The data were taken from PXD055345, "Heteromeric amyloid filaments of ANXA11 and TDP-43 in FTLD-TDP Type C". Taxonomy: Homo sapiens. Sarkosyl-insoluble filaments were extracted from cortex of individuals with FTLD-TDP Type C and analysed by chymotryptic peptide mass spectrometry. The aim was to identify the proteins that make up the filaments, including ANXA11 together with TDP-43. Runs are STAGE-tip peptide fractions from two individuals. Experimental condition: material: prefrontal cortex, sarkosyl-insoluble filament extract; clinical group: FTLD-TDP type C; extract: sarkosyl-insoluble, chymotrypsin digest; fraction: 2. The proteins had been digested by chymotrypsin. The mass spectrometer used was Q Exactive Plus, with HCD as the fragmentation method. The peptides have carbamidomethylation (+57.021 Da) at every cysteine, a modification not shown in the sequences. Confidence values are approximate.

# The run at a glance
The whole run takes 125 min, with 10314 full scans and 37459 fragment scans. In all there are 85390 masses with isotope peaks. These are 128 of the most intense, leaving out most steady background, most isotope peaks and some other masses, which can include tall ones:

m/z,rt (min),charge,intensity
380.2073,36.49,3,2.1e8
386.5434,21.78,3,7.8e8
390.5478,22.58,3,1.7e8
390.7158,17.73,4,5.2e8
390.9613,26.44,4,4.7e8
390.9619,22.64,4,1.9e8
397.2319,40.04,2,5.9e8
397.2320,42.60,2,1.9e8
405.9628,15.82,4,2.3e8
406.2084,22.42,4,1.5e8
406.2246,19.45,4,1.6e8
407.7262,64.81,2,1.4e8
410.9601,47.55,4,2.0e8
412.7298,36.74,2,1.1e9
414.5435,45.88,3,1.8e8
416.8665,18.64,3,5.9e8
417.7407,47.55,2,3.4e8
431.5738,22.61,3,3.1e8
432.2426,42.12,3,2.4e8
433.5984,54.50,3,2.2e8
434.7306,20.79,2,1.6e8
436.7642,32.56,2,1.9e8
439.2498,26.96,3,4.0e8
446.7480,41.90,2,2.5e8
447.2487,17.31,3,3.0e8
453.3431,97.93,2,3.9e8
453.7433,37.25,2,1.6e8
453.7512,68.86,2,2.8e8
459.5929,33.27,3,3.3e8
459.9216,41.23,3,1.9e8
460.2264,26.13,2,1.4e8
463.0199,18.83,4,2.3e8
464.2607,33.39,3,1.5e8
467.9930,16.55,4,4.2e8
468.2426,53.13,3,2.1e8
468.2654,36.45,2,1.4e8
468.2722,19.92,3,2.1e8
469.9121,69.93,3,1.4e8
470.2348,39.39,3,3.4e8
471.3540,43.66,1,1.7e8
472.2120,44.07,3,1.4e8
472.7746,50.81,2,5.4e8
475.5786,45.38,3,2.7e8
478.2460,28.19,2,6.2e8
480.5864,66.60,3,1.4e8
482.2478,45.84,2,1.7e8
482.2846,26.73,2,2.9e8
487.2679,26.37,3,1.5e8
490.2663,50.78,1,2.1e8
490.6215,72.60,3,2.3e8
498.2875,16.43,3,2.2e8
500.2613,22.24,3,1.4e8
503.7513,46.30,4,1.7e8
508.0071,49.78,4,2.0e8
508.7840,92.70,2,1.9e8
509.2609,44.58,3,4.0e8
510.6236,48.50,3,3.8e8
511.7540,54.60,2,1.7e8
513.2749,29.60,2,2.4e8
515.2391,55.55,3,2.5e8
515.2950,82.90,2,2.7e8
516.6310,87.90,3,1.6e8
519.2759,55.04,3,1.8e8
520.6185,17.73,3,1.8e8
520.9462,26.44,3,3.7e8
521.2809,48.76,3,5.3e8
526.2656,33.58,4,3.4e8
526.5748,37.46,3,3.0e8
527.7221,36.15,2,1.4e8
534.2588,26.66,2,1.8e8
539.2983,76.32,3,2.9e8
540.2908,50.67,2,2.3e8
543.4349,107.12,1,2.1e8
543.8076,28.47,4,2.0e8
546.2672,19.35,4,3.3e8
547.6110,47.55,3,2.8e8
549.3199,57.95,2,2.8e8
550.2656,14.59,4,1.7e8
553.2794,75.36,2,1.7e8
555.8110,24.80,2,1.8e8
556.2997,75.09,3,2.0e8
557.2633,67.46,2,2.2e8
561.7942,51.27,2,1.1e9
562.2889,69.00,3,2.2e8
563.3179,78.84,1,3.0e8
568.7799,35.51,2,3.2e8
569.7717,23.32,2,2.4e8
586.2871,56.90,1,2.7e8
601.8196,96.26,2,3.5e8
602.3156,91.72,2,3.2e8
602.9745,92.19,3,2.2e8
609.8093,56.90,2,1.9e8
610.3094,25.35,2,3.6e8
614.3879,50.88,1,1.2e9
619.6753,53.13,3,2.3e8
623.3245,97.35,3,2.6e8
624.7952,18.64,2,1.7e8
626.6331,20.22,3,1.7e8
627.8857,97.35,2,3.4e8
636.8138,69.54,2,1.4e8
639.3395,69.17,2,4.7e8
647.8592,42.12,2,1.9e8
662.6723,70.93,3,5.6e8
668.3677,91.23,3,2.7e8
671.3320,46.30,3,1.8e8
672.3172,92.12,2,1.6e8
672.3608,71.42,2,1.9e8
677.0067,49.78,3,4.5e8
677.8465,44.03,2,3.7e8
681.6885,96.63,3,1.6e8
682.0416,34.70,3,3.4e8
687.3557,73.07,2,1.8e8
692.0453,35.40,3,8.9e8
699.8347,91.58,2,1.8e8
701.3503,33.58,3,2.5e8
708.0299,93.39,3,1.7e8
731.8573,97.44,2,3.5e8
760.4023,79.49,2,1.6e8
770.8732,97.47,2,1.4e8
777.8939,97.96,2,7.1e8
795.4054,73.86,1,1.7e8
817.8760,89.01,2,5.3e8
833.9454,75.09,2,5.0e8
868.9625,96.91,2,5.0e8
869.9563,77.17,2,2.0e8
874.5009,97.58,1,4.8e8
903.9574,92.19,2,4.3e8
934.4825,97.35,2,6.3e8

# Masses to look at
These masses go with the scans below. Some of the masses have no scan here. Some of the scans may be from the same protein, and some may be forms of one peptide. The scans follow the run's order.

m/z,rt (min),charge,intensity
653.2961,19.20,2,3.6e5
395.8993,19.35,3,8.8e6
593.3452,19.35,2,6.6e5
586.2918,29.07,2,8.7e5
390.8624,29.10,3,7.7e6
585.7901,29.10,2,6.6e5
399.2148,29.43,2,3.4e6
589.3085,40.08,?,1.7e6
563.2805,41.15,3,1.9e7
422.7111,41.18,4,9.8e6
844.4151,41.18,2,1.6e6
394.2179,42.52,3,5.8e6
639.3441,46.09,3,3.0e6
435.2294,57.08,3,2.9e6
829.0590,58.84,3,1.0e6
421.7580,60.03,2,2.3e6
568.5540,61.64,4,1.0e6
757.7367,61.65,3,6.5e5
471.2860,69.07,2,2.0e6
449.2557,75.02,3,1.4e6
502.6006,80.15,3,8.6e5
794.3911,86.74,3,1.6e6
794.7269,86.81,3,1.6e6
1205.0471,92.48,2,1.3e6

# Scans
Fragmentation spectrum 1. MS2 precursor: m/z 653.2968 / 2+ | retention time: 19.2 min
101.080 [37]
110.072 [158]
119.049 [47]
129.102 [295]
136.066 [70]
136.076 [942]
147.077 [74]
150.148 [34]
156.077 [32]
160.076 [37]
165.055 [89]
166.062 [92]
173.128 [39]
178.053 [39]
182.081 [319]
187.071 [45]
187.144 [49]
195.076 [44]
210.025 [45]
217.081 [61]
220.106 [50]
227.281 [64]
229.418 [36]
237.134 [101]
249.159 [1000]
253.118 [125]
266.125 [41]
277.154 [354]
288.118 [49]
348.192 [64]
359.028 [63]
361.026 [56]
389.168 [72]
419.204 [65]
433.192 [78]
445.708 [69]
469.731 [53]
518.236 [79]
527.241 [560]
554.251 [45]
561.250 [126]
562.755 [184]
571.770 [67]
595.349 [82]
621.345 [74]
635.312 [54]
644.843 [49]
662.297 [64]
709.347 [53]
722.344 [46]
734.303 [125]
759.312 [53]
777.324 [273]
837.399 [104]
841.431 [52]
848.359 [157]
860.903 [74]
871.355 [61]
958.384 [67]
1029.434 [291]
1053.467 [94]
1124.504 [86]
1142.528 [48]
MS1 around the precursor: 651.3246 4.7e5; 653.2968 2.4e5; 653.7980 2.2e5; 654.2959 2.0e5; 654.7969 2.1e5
Proposed sequence: YLASHHQTDAY
Confidence: 99%
Competing matches: none
Protein: G-protein coupled receptor-associated protein LMBRD2 (LMBRD2, Q68DH5)
Fragment annotation: 110.072 imm H | 136.076 imm Y | 182.081 y1+ | 187.071 internal-DA | 217.081 internal-TD | 249.159 a2+ | 253.118 y2+ | 266.125 internal-HQ | 277.154 b2+ | 288.118 internal-TDA | 348.192 b3+ | 419.204 b7++ | 433.192 internal-ASHH | 469.731 b8++ | 518.236 b9-H2O++ | 527.241 b9++ | 554.251 b10-NH3++ | 562.755 b10++ | 571.770 y10++ | 709.347 b6+ | 734.303 y6+ | 837.399 b7+ | 871.355 y7+ | 958.384 y8+ | 1029.434 y9+ | 1053.467 b9+ | 1124.504 b10+ | 1142.528 y10+

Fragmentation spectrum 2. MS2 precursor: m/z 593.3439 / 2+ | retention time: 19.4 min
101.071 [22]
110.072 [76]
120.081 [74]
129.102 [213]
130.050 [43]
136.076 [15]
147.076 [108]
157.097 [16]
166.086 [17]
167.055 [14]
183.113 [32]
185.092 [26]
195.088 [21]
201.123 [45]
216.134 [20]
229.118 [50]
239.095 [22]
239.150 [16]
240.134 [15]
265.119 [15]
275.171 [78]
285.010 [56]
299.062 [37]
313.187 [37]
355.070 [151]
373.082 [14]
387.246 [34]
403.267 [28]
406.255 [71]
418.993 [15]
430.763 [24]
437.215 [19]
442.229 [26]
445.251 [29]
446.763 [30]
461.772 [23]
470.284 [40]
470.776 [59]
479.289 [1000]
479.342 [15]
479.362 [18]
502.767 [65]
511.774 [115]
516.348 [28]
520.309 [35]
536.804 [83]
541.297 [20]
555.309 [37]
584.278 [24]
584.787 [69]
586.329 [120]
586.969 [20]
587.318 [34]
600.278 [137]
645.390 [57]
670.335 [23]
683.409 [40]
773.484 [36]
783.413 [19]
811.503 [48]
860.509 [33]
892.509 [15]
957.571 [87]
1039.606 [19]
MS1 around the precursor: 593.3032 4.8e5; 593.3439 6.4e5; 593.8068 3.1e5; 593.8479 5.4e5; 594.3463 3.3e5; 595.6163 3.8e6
Proposed sequence: LDPSKEIKKQ
Confidence: 99%
Competing matches: none
Protein: Band 4.1-like protein 1 (EPB41L1, Q9H4G0)
Fragment annotation: 101.071 imm Q | 130.050 y1-NH3+ | 147.076 y1+ | 157.097 internal-PS-CO | 185.092 internal-PS | 201.123 a2+ | 216.134 internal-SK | 229.118 b2+ | 275.171 y2+ | 313.187 internal-PSK | 387.246 y6++ | 403.267 y3+ | 430.763 y7++ | 442.229 internal-PSKE | 470.284 y8-H2O++ | 470.776 y8-NH3++ | 479.289 y8++ | 516.348 y4+ | 520.309 b9++ | 536.804 y9++ | 541.297 b5+ | 555.309 internal-PSKEI | 645.390 y5+ | 670.335 b6+ | 683.409 internal-PSKEIK | 773.484 y6+ | 783.413 b7+ | 860.509 y7+ | 957.571 y8+ | 1039.606 b9+

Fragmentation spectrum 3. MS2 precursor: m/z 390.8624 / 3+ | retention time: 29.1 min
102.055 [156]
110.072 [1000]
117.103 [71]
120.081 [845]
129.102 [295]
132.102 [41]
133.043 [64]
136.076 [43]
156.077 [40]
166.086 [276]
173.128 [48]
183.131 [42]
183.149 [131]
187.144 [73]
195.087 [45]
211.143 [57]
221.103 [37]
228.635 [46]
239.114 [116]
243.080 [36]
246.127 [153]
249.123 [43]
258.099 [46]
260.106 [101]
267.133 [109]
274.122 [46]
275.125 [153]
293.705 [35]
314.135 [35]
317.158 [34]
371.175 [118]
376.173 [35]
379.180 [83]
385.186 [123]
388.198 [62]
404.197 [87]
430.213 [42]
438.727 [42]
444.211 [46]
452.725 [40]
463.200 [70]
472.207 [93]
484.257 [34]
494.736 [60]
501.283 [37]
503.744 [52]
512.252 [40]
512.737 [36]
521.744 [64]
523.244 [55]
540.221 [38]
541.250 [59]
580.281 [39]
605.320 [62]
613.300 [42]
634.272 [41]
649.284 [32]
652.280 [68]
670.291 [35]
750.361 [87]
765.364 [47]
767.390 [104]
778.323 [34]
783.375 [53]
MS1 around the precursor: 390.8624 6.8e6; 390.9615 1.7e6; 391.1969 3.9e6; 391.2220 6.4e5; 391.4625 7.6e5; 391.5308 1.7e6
Proposed sequence: KVCIEHHTF
Confidence: 99%
Competing matches: none
Protein: Band 4.1-like protein 1 (EPB41L1, Q9H4G0)
Fragment annotation: 102.055 imm E | 110.072 imm H | 120.081 imm F | 133.043 imm C(cam) | 166.086 y1+ | 211.143 b2-NH3+ | 221.103 internal-HT-H2O | 239.114 internal-HT | 246.127 internal-CI-CO | 249.123 y2-H2O+ | 260.106 internal-VC | 267.133 y2+ | 274.122 internal-CI | 275.125 internal-HH | 371.175 b3-NH3+ | 376.173 internal-HHT | 385.186 p-NH3+++ | 388.198 b3+ | 444.211 b7-NH3++ | 452.725 b7++ | 463.200 y7-H2O++ | 472.207 y7++ | 484.257 b4-NH3+ | 494.736 b8-NH3++ | 501.283 b4+ | 512.737 y8-H2O++ | 521.744 y8++ | 523.244 y4-H2O+ | 540.221 internal-CIEH | 541.250 y4+ | 613.300 b5-NH3+ | 652.280 y5-H2O+ | 670.291 y5+ | 750.361 b6-NH3+ | 765.364 y6-H2O+ | 767.390 b6+ | 783.375 y6+

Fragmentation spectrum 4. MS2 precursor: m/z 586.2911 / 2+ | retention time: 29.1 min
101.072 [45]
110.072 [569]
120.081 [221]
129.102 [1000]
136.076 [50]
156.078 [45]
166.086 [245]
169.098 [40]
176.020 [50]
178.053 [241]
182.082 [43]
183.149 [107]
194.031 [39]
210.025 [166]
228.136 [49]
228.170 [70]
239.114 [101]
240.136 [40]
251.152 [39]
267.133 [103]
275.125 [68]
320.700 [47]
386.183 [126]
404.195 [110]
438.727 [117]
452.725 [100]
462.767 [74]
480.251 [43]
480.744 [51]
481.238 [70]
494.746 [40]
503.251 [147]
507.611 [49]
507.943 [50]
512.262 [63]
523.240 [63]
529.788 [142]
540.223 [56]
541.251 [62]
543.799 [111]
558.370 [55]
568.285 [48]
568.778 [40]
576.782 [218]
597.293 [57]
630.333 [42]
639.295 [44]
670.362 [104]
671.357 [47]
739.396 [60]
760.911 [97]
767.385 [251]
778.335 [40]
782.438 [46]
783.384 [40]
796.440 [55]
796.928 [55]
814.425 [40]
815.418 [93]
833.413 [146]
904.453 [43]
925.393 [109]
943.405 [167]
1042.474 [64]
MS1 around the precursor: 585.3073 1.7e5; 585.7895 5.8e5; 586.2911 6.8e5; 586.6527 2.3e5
Proposed sequence: KVCIEHHTF isolated at M+1
Confidence: 99%
Competing matches: none
Protein: Band 4.1-like protein 1 (EPB41L1, Q9H4G0)
Fragment annotation: 110.072 imm H | 120.081 imm F | 166.086 y1+ | 228.170 b2+ | 239.114 internal-HT | 267.133 y2+ | 275.125 internal-HH | 386.183 y3-H2O+ | 404.195 y3+ | 452.725 b7++ | 503.251 b8++ | 523.240 y4-H2O+ | 540.223 internal-CIEH | 541.251 y4+ | 576.782 p-H2O++ | 630.333 b5+ | 767.385 b6+ | 783.384 y6+ | 904.453 b7+ | 925.393 y7-H2O+ | 943.405 y7+ | 1042.474 y8+

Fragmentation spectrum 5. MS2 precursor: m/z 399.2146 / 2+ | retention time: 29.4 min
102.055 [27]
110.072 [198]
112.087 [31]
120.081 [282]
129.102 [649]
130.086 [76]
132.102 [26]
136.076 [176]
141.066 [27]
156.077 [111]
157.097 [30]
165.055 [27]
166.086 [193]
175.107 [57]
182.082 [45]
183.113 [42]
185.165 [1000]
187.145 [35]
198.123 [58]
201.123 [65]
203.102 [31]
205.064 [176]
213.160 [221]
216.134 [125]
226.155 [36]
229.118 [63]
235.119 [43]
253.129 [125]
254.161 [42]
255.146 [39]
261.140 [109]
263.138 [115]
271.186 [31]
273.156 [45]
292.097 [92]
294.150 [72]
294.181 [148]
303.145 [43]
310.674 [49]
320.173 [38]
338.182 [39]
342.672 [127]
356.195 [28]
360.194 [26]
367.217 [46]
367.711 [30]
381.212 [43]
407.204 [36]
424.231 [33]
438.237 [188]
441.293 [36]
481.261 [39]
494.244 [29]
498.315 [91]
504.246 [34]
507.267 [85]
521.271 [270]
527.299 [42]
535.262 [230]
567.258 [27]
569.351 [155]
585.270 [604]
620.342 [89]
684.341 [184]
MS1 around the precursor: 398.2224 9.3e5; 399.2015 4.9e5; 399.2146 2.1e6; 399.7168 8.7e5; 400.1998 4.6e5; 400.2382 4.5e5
Proposed sequence: LVM[Oxidation]GSKF
Confidence: 99%
Competing matches: none
Protein: Band 4.1-like protein 1 (EPB41L1, Q9H4G0)
Fragment annotation: 120.081 imm F | 166.086 y1+ | 185.165 a2+ | 198.123 internal-SK-H2O | 205.064 internal-M[Oxidation]G | 213.160 b2+ | 216.134 internal-SK | 255.146 internal-GSK-H2O | 273.156 internal-GSK | 292.097 internal-M[Oxidation]GS | 294.181 y2+ | 310.674 y6-CH4SO++ | 342.672 y6++ | 360.194 b3+ | 367.217 p-CH4SO++ | 381.212 y3+ | 438.237 y4+ | 504.246 b5+ | 521.271 y5-CH4SO+ | 567.258 y5-H2O+ | 585.270 y5+ | 620.342 y6-CH4SO+ | 684.341 y6+

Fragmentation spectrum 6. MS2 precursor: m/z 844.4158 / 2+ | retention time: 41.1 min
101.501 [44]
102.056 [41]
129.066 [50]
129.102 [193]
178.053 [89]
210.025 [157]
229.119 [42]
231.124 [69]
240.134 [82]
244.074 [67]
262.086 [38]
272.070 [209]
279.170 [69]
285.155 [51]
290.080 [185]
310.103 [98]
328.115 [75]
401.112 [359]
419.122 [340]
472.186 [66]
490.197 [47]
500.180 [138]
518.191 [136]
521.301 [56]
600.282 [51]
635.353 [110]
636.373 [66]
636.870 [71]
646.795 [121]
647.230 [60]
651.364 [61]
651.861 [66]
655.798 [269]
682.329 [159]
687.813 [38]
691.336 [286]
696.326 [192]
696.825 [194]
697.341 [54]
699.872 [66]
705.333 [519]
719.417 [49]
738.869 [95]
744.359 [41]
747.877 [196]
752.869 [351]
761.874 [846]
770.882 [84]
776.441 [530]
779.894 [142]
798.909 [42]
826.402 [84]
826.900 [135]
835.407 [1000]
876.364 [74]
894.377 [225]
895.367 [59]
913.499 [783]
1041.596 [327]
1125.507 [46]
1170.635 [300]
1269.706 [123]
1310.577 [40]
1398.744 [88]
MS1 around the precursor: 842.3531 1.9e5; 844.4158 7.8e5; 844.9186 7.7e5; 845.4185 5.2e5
Proposed sequence: ECEVEKHGRGQVLF
Confidence: 99%
Competing matches: none
Protein: Band 4.1-like protein 1 (EPB41L1, Q9H4G0)
Fragment annotation: 102.056 a1+ | 229.119 internal-EV | 262.086 a2+ | 272.070 b2-H2O+ | 279.170 y2+ | 285.155 internal-GQV | 290.080 b2+ | 401.112 b3-H2O+ | 419.122 b3+ | 490.197 a4+ | 500.180 b4-H2O+ | 518.191 b4+ | 521.301 y9++ | 635.353 y11++ | 646.795 b11-H2O++ | 647.230 b5+ | 655.798 b11++ | 696.326 b12-H2O++ | 696.825 b12-NH3++ | 699.872 y12++ | 705.333 b12++ | 719.417 y6+ | 752.869 b13-H2O++ | 761.874 b13++ | 770.882 y13-H2O++ | 776.441 y7+ | 779.894 y13++ | 835.407 p-H2O++ | 894.377 b7-H2O+ | 895.367 b7-NH3+ | 913.499 y8+ | 1041.596 y9+ | 1125.507 b9+ | 1170.635 y10+ | 1269.706 y11+ | 1310.577 b11+ | 1398.744 y12+

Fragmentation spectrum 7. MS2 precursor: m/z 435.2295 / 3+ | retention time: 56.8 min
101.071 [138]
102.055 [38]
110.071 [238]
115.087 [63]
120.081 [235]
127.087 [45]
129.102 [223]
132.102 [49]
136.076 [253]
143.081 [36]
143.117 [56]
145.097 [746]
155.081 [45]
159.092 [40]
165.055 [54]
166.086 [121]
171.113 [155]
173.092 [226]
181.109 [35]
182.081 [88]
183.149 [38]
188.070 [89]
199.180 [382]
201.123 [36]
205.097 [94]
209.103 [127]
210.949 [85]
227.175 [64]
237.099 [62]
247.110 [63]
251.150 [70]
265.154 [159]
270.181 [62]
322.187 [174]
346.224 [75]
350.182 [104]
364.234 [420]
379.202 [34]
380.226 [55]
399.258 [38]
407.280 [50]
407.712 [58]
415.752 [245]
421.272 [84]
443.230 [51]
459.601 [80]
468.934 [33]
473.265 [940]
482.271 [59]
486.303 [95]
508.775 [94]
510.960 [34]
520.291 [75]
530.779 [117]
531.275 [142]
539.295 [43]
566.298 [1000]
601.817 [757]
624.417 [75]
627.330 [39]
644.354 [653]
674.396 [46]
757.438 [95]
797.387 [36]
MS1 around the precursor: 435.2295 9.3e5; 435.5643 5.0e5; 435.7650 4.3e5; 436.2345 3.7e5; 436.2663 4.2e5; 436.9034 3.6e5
Proposed sequence: TAADDRTVRIW
Confidence: 99%
Competing matches: none
Protein: Kinesin-like protein KIF21A (KIF21A, Q7Z4S6)
Fragment annotation: 115.087 internal-AA-CO | 143.081 internal-AA | 145.097 a2+ | 155.081 b2-H2O+ | 159.092 imm W | 173.092 b2+ | 201.123 internal-TV | 205.097 y1+ | 415.752 y6++ | 473.265 y7++ | 530.779 y8++ | 566.298 y9++ | 601.817 y10++ | 674.396 y5+

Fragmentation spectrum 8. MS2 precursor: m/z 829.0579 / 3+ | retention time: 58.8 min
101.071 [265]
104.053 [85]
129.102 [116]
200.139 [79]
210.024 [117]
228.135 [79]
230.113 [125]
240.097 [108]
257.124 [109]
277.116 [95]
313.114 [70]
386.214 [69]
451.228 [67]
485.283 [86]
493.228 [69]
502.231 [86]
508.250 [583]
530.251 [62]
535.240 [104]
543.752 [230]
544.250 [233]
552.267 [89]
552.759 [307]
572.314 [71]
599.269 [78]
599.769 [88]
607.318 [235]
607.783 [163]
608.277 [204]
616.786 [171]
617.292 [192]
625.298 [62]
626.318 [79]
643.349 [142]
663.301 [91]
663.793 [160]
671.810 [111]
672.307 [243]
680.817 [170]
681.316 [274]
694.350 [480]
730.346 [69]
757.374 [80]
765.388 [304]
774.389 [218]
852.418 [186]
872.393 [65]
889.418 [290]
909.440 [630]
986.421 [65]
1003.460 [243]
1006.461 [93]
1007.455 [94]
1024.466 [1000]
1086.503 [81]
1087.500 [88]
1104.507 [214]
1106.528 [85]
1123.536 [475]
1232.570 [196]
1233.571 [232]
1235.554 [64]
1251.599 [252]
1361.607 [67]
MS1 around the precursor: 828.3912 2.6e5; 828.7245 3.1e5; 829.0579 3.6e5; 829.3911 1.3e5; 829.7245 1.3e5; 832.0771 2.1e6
Proposed sequence: QTRVSAMDNTQQVDGSASVGREF isolated at M+2
Confidence: 99%
Competing matches: none
Protein: Band 4.1-like protein 1 (EPB41L1, Q9H4G0)
Fragment annotation: 101.071 a1+ | 104.053 imm M | 200.139 internal-QV-CO | 228.135 internal-QV | 230.113 b2+ | 257.124 internal-QQ | 277.116 y2-H2O+ | 386.214 b3+ | 451.228 y3+ | 485.283 b4+ | 493.228 b9-H2O++ | 502.231 b9++ | 508.250 y4+ | 543.752 b10-H2O++ | 544.250 b10-NH3++ | 552.759 b10++ | 572.314 b5+ | 607.318 y5+ | 607.783 b11-H2O++ | 608.277 b11-NH3++ | 616.786 b11++ | 617.292 y12-H2O++ | 626.318 b6-NH3+ | 643.349 b6+ | 671.810 b12-H2O++ | 672.307 b12-NH3++ | 680.817 b12++ | 681.316 b12++ 13C | 694.350 y6+ | 730.346 b13++ | 765.388 y7+ | 774.389 b7+ | 852.418 y8+ | 872.393 b8-NH3+ | 889.418 b8+ | 909.440 y9+ | 1003.460 b9+ | 1006.461 y10-H2O+ | 1024.466 y10+ | 1086.503 b10-H2O+ | 1087.500 b10-H2O+ 13C | 1104.507 b10+ | 1123.536 y11+ | 1232.570 b11+ | 1233.571 b11+ 13C | 1251.599 y12+

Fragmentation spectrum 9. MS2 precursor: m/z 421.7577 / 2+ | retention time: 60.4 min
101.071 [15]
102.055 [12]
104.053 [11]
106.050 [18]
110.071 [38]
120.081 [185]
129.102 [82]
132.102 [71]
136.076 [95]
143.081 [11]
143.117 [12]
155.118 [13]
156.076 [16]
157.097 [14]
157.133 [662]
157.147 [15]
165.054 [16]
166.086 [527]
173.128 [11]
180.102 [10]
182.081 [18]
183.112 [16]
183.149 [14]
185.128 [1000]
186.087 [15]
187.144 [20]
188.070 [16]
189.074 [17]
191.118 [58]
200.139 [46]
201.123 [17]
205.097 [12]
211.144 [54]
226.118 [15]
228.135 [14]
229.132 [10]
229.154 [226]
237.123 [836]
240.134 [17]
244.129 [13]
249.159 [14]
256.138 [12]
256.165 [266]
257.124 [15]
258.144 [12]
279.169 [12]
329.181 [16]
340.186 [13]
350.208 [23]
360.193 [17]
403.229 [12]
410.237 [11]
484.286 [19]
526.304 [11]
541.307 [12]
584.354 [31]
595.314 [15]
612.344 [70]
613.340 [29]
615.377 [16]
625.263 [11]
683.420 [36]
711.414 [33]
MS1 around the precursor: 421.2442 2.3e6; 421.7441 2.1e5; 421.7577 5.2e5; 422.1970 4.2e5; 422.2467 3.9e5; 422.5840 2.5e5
Proposed sequence: no reliable match

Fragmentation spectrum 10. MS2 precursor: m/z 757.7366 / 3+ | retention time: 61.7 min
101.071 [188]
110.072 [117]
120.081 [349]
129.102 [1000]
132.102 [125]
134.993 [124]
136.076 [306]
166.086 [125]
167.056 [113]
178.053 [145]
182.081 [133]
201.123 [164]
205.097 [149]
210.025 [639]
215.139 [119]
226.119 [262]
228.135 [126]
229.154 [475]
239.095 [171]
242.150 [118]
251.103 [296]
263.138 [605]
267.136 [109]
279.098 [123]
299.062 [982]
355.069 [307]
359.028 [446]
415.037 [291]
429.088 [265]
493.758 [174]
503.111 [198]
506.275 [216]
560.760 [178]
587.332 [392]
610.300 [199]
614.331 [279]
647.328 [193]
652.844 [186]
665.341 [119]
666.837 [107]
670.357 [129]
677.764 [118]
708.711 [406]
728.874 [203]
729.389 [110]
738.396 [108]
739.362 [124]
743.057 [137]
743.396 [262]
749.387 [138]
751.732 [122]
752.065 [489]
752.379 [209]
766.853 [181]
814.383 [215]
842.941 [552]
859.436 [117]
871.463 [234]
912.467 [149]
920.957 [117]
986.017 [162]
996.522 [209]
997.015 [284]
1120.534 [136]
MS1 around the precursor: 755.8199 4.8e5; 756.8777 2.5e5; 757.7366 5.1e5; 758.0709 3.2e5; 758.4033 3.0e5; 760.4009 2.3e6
Proposed sequence: SGRTQAQTRQASALIDRPAPF
Confidence: 90%
Competing matches: none
Protein: Band 4.1-like protein 1 (EPB41L1, Q9H4G0)
Fragment annotation: 101.071 imm Q | 120.081 imm F | 166.086 y1+ | 263.138 y2+ | 493.758 b9++ | 587.332 y5+ | 728.874 b14++ | 751.732 p-H2O+++ | 752.065 p-NH3+++ | 842.941 b16++ | 871.463 y16++ | 912.467 b17-NH3++ | 986.017 y18++ | 996.522 b19-NH3++ | 997.015 b19-NH3++ 13C

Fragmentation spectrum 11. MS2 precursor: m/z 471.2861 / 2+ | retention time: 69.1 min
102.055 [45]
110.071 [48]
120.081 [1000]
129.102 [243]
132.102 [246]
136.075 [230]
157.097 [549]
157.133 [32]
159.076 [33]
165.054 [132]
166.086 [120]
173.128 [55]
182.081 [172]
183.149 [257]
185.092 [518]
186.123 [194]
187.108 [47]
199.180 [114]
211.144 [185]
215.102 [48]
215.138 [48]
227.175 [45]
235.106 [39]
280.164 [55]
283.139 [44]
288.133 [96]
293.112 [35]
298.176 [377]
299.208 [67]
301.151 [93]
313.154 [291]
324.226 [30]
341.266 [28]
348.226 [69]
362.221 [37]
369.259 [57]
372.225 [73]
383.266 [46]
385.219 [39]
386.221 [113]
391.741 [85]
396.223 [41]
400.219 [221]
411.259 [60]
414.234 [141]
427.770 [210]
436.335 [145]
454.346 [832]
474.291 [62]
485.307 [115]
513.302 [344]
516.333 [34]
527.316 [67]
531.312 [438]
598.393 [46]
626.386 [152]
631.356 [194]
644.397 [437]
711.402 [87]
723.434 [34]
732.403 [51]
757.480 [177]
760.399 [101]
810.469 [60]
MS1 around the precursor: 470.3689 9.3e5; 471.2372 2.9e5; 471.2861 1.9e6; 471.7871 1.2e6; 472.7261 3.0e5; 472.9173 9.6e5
Proposed sequence: SPIIGKDVL
Confidence: 99%
Competing matches: none
Protein: Band 4.1-like protein 1 (EPB41L1, Q9H4G0)
Fragment annotation: 132.102 y1+ | 157.097 a2+ | 185.092 b2+ | 280.164 b3-H2O+ | 298.176 b3+ | 299.208 internal-IGK | 301.151 internal-GKD | 324.226 internal-PII | 383.266 a4+ | 400.219 internal-GKDV | 411.259 b4+ | 414.234 internal-IGKD | 427.770 y8++ | 474.291 y4+ | 513.302 y5-H2O+ | 531.312 y5+ | 626.386 y6-H2O+ | 644.397 y6+ | 711.402 b7+ | 757.480 y7+ | 810.469 b8+

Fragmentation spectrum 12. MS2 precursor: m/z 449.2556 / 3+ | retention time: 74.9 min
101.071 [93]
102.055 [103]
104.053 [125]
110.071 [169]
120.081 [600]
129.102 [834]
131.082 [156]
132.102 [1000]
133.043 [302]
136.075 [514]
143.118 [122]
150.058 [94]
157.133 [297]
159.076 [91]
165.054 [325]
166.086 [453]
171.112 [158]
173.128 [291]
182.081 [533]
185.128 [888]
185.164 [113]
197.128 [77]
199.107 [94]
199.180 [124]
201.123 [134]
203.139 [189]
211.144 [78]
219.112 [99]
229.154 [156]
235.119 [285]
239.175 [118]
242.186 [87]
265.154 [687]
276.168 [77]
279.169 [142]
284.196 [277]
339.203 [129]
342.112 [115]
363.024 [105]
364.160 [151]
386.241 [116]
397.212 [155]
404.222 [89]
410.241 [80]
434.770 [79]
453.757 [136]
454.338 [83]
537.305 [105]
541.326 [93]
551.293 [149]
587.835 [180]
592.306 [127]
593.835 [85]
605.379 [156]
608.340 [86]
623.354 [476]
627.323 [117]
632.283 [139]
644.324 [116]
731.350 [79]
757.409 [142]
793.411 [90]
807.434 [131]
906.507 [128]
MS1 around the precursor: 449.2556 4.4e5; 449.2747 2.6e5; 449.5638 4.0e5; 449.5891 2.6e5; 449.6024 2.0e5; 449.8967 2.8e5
Proposed sequence: SGKLEELKESIL
Confidence: 90%
Competing matches: none
Protein: 26S proteasome non-ATPase regulatory subunit 10 (PSMD10, O75832)
Fragment annotation: 102.055 imm E | 132.102 y1+ | 386.241 b4+ | 537.305 y9++ | 551.293 b10++ | 644.324 b6+ | 757.409 b7+

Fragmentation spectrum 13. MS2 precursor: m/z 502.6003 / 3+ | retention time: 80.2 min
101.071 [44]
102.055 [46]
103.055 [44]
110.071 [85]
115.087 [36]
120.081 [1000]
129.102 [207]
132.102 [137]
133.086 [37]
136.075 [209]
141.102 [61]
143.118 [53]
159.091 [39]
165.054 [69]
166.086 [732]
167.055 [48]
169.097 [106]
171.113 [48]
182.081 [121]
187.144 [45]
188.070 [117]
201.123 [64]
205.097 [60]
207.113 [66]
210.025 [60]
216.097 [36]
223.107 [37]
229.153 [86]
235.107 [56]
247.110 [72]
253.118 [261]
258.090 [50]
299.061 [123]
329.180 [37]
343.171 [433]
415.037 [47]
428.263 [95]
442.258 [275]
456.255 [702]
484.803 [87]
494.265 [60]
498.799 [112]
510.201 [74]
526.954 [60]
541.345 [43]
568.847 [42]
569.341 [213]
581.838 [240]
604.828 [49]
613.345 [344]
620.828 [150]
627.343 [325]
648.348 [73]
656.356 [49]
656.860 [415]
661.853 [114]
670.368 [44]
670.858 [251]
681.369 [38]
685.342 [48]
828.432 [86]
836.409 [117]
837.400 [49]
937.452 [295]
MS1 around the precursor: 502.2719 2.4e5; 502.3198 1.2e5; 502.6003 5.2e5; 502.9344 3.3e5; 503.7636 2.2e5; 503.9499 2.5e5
Proposed sequence: RADIITGRLPCSF
Confidence: 99%
Competing matches: none
Protein: Band 4.1-like protein 1 (EPB41L1, Q9H4G0)
Fragment annotation: 120.081 imm F | 166.086 y1+ | 235.107 y2-H2O+ | 253.118 y2+ | 258.090 internal-PC | 343.171 b3+ | 428.263 a4+ | 442.258 b8++ | 456.255 b4+ | 498.799 b9++ | 510.201 y4+ | 541.345 a5+ | 569.341 b5+ | 627.343 b11++ | 661.853 b12-H2O++ | 670.858 b12++ | 836.409 y7+ | 937.452 y8+

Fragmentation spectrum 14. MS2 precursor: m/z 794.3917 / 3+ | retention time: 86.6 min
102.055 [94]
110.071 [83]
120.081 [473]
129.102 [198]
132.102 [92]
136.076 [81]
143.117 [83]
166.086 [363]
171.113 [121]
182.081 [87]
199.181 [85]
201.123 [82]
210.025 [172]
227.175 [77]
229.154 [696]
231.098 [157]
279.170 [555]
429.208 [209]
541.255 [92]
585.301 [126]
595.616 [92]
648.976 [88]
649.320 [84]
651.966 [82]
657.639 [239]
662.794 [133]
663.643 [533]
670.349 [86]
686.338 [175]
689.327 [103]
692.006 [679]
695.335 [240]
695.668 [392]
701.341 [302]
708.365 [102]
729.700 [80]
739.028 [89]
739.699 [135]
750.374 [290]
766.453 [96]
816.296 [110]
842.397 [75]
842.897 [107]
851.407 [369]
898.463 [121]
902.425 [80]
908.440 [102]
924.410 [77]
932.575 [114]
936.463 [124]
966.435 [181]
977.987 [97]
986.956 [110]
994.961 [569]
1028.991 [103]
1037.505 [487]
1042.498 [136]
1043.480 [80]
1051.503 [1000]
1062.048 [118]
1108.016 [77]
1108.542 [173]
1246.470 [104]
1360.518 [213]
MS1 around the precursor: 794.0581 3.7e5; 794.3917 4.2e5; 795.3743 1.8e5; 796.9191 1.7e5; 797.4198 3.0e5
Proposed sequence: SRSLPELDRDKSDSDTEGLLF isolated at M+1
Confidence: 90%
Competing matches: none
Protein: Band 4.1-like protein 1 (EPB41L1, Q9H4G0)
Fragment annotation: 102.055 imm E | 120.081 imm F | 166.086 y1+ | 279.170 y2+ | 585.301 b10++ | 670.349 b6+ | 750.374 b13++ | 842.397 b15-H2O++ | 842.897 b15-NH3++ | 851.407 b15++ | 898.463 b8+ | 994.961 b18++ | 1042.498 b19-H2O++ | 1051.503 b19++

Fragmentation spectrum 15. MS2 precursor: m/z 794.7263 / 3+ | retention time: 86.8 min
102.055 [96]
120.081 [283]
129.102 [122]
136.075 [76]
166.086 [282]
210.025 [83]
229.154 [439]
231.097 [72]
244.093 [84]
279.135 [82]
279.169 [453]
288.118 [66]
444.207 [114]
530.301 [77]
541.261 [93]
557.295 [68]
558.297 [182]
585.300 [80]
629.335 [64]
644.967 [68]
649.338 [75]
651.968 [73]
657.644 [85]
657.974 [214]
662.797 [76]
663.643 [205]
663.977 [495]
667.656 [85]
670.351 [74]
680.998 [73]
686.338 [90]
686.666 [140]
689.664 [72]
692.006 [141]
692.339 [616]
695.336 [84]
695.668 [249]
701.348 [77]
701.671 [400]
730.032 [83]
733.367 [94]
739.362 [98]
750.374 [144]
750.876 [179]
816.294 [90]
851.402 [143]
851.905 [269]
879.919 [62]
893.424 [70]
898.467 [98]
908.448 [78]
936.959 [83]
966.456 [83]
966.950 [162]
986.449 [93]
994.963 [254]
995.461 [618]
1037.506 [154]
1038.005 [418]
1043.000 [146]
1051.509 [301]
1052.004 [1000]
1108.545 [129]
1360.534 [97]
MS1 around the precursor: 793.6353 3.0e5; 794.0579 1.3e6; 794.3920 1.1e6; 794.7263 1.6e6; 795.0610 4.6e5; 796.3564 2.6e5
Proposed sequence: SRSLPELDRDKSDSDTEGLLF isolated at M+2
Confidence: 99%
Competing matches: none
Protein: Band 4.1-like protein 1 (EPB41L1, Q9H4G0)
Fragment annotation: 102.055 imm E | 120.081 imm F | 166.086 y1+ | 279.169 y2+ | 288.118 internal-TEG | 585.300 b10++ | 649.338 b11++ | 670.351 b6+ | 750.374 b13++ | 750.876 b13++ 13C | 851.402 b15++ | 851.905 b15++ 13C | 893.424 b16-NH3++ | 898.467 b8+ | 966.456 b17++ | 966.950 b17++ 13C | 986.449 b18-NH3++ | 994.963 b18++ | 995.461 b18++ 13C | 1043.000 b19-NH3++ | 1051.509 b19++ | 1052.004 b19++ 13C

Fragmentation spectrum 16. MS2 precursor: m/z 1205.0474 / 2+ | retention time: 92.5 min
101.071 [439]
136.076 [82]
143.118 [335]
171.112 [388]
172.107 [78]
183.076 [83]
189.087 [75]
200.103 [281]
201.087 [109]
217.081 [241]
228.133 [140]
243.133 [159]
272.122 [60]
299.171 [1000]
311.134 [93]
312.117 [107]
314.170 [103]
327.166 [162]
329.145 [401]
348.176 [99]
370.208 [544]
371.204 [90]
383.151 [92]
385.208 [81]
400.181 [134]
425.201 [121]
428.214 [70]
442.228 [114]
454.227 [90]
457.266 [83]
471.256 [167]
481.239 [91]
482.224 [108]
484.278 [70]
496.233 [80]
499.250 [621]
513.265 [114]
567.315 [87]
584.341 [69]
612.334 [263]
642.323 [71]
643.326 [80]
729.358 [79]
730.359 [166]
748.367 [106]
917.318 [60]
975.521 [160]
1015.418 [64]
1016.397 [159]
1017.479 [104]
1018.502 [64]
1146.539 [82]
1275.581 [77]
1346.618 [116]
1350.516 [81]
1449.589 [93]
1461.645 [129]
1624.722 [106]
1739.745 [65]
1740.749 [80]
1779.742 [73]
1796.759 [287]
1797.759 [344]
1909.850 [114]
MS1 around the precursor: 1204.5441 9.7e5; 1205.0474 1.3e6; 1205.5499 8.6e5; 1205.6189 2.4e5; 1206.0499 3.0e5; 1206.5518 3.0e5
Proposed sequence: AVQAELGDYDAEEHVGNYVSEL isolated at M+1
Confidence: 99%
Competing matches: none
Protein: Band 4.1-like protein 1 (EPB41L1, Q9H4G0)
Fragment annotation: 101.071 imm Q | 136.076 imm Y | 143.118 a2+ | 171.112 b2+ | 172.107 internal-QA-CO | 183.076 internal-AE-H2O | 189.087 internal-SE-CO | 200.103 internal-QA | 201.087 internal-AE | 217.081 internal-SE | 228.133 internal-VQ | 243.133 y2-H2O+ | 299.171 b3+ | 311.134 internal-QAE-H2O | 314.170 internal-AEL | 329.145 internal-QAE | 348.176 y3+ | 370.208 b4+ | 428.214 internal-VQAE | 442.228 internal-QAEL | 471.256 a5+ | 481.239 b5-H2O+ | 482.224 b5-NH3+ | 499.250 b5+ | 584.341 a6+ | 612.334 b6+ | 1146.539 y10+ | 1275.581 y11+ | 1346.618 y12+ | 1461.645 y13+ | 1624.722 y14+ | 1739.745 y15+ | 1740.749 y15+ 13C | 1779.742 y16-NH3+ | 1796.759 y16+ | 1797.759 y16+ 13C | 1909.850 y17+

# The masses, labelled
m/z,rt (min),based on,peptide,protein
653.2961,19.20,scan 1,YLASHHQTDAY,LMBRD2
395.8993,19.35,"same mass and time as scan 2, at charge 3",LDPSKEIKKQ,EPB41L1
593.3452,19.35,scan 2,LDPSKEIKKQ,EPB41L1
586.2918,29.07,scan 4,KVCIEHHTF isolated at M+1,EPB41L1
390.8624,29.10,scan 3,KVCIEHHTF,EPB41L1
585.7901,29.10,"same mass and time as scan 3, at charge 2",KVCIEHHTF,EPB41L1
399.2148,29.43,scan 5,LVM[Oxidation]GSKF,EPB41L1
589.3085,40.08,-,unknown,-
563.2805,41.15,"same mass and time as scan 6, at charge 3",ECEVEKHGRGQVLF,EPB41L1
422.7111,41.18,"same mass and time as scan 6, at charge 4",ECEVEKHGRGQVLF,EPB41L1
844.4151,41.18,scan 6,ECEVEKHGRGQVLF,EPB41L1
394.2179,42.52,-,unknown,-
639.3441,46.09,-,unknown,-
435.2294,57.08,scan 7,TAADDRTVRIW,KIF21A
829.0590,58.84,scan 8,QTRVSAMDNTQQVDGSASVGREF isolated at M+2,EPB41L1
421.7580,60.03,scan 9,unknown,-
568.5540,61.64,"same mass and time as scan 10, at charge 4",SGRTQAQTRQASALIDRPAPF,EPB41L1
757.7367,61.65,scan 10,SGRTQAQTRQASALIDRPAPF,EPB41L1
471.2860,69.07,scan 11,SPIIGKDVL,EPB41L1
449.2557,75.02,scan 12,SGKLEELKESIL,PSMD10
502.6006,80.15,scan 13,RADIITGRLPCSF,EPB41L1
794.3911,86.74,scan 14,SRSLPELDRDKSDSDTEGLLF isolated at M+1,EPB41L1
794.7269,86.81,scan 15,SRSLPELDRDKSDSDTEGLLF isolated at M+2,EPB41L1
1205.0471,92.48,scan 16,AVQAELGDYDAEEHVGNYVSEL isolated at M+1,EPB41L1

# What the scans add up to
- Scans 2, 3, 4, 5, 6, 8, 10, 11, 13, 14, 15 and 16: 10 peptides of Band 4.1-like protein 1 (EPB41L1, Q9H4G0). These scans cover residues 110-123, 152-161, 197-209, 219-240, 365-373, 387-393, 396-416, 637-657, 718-740 and 784-792 of its 881 residues.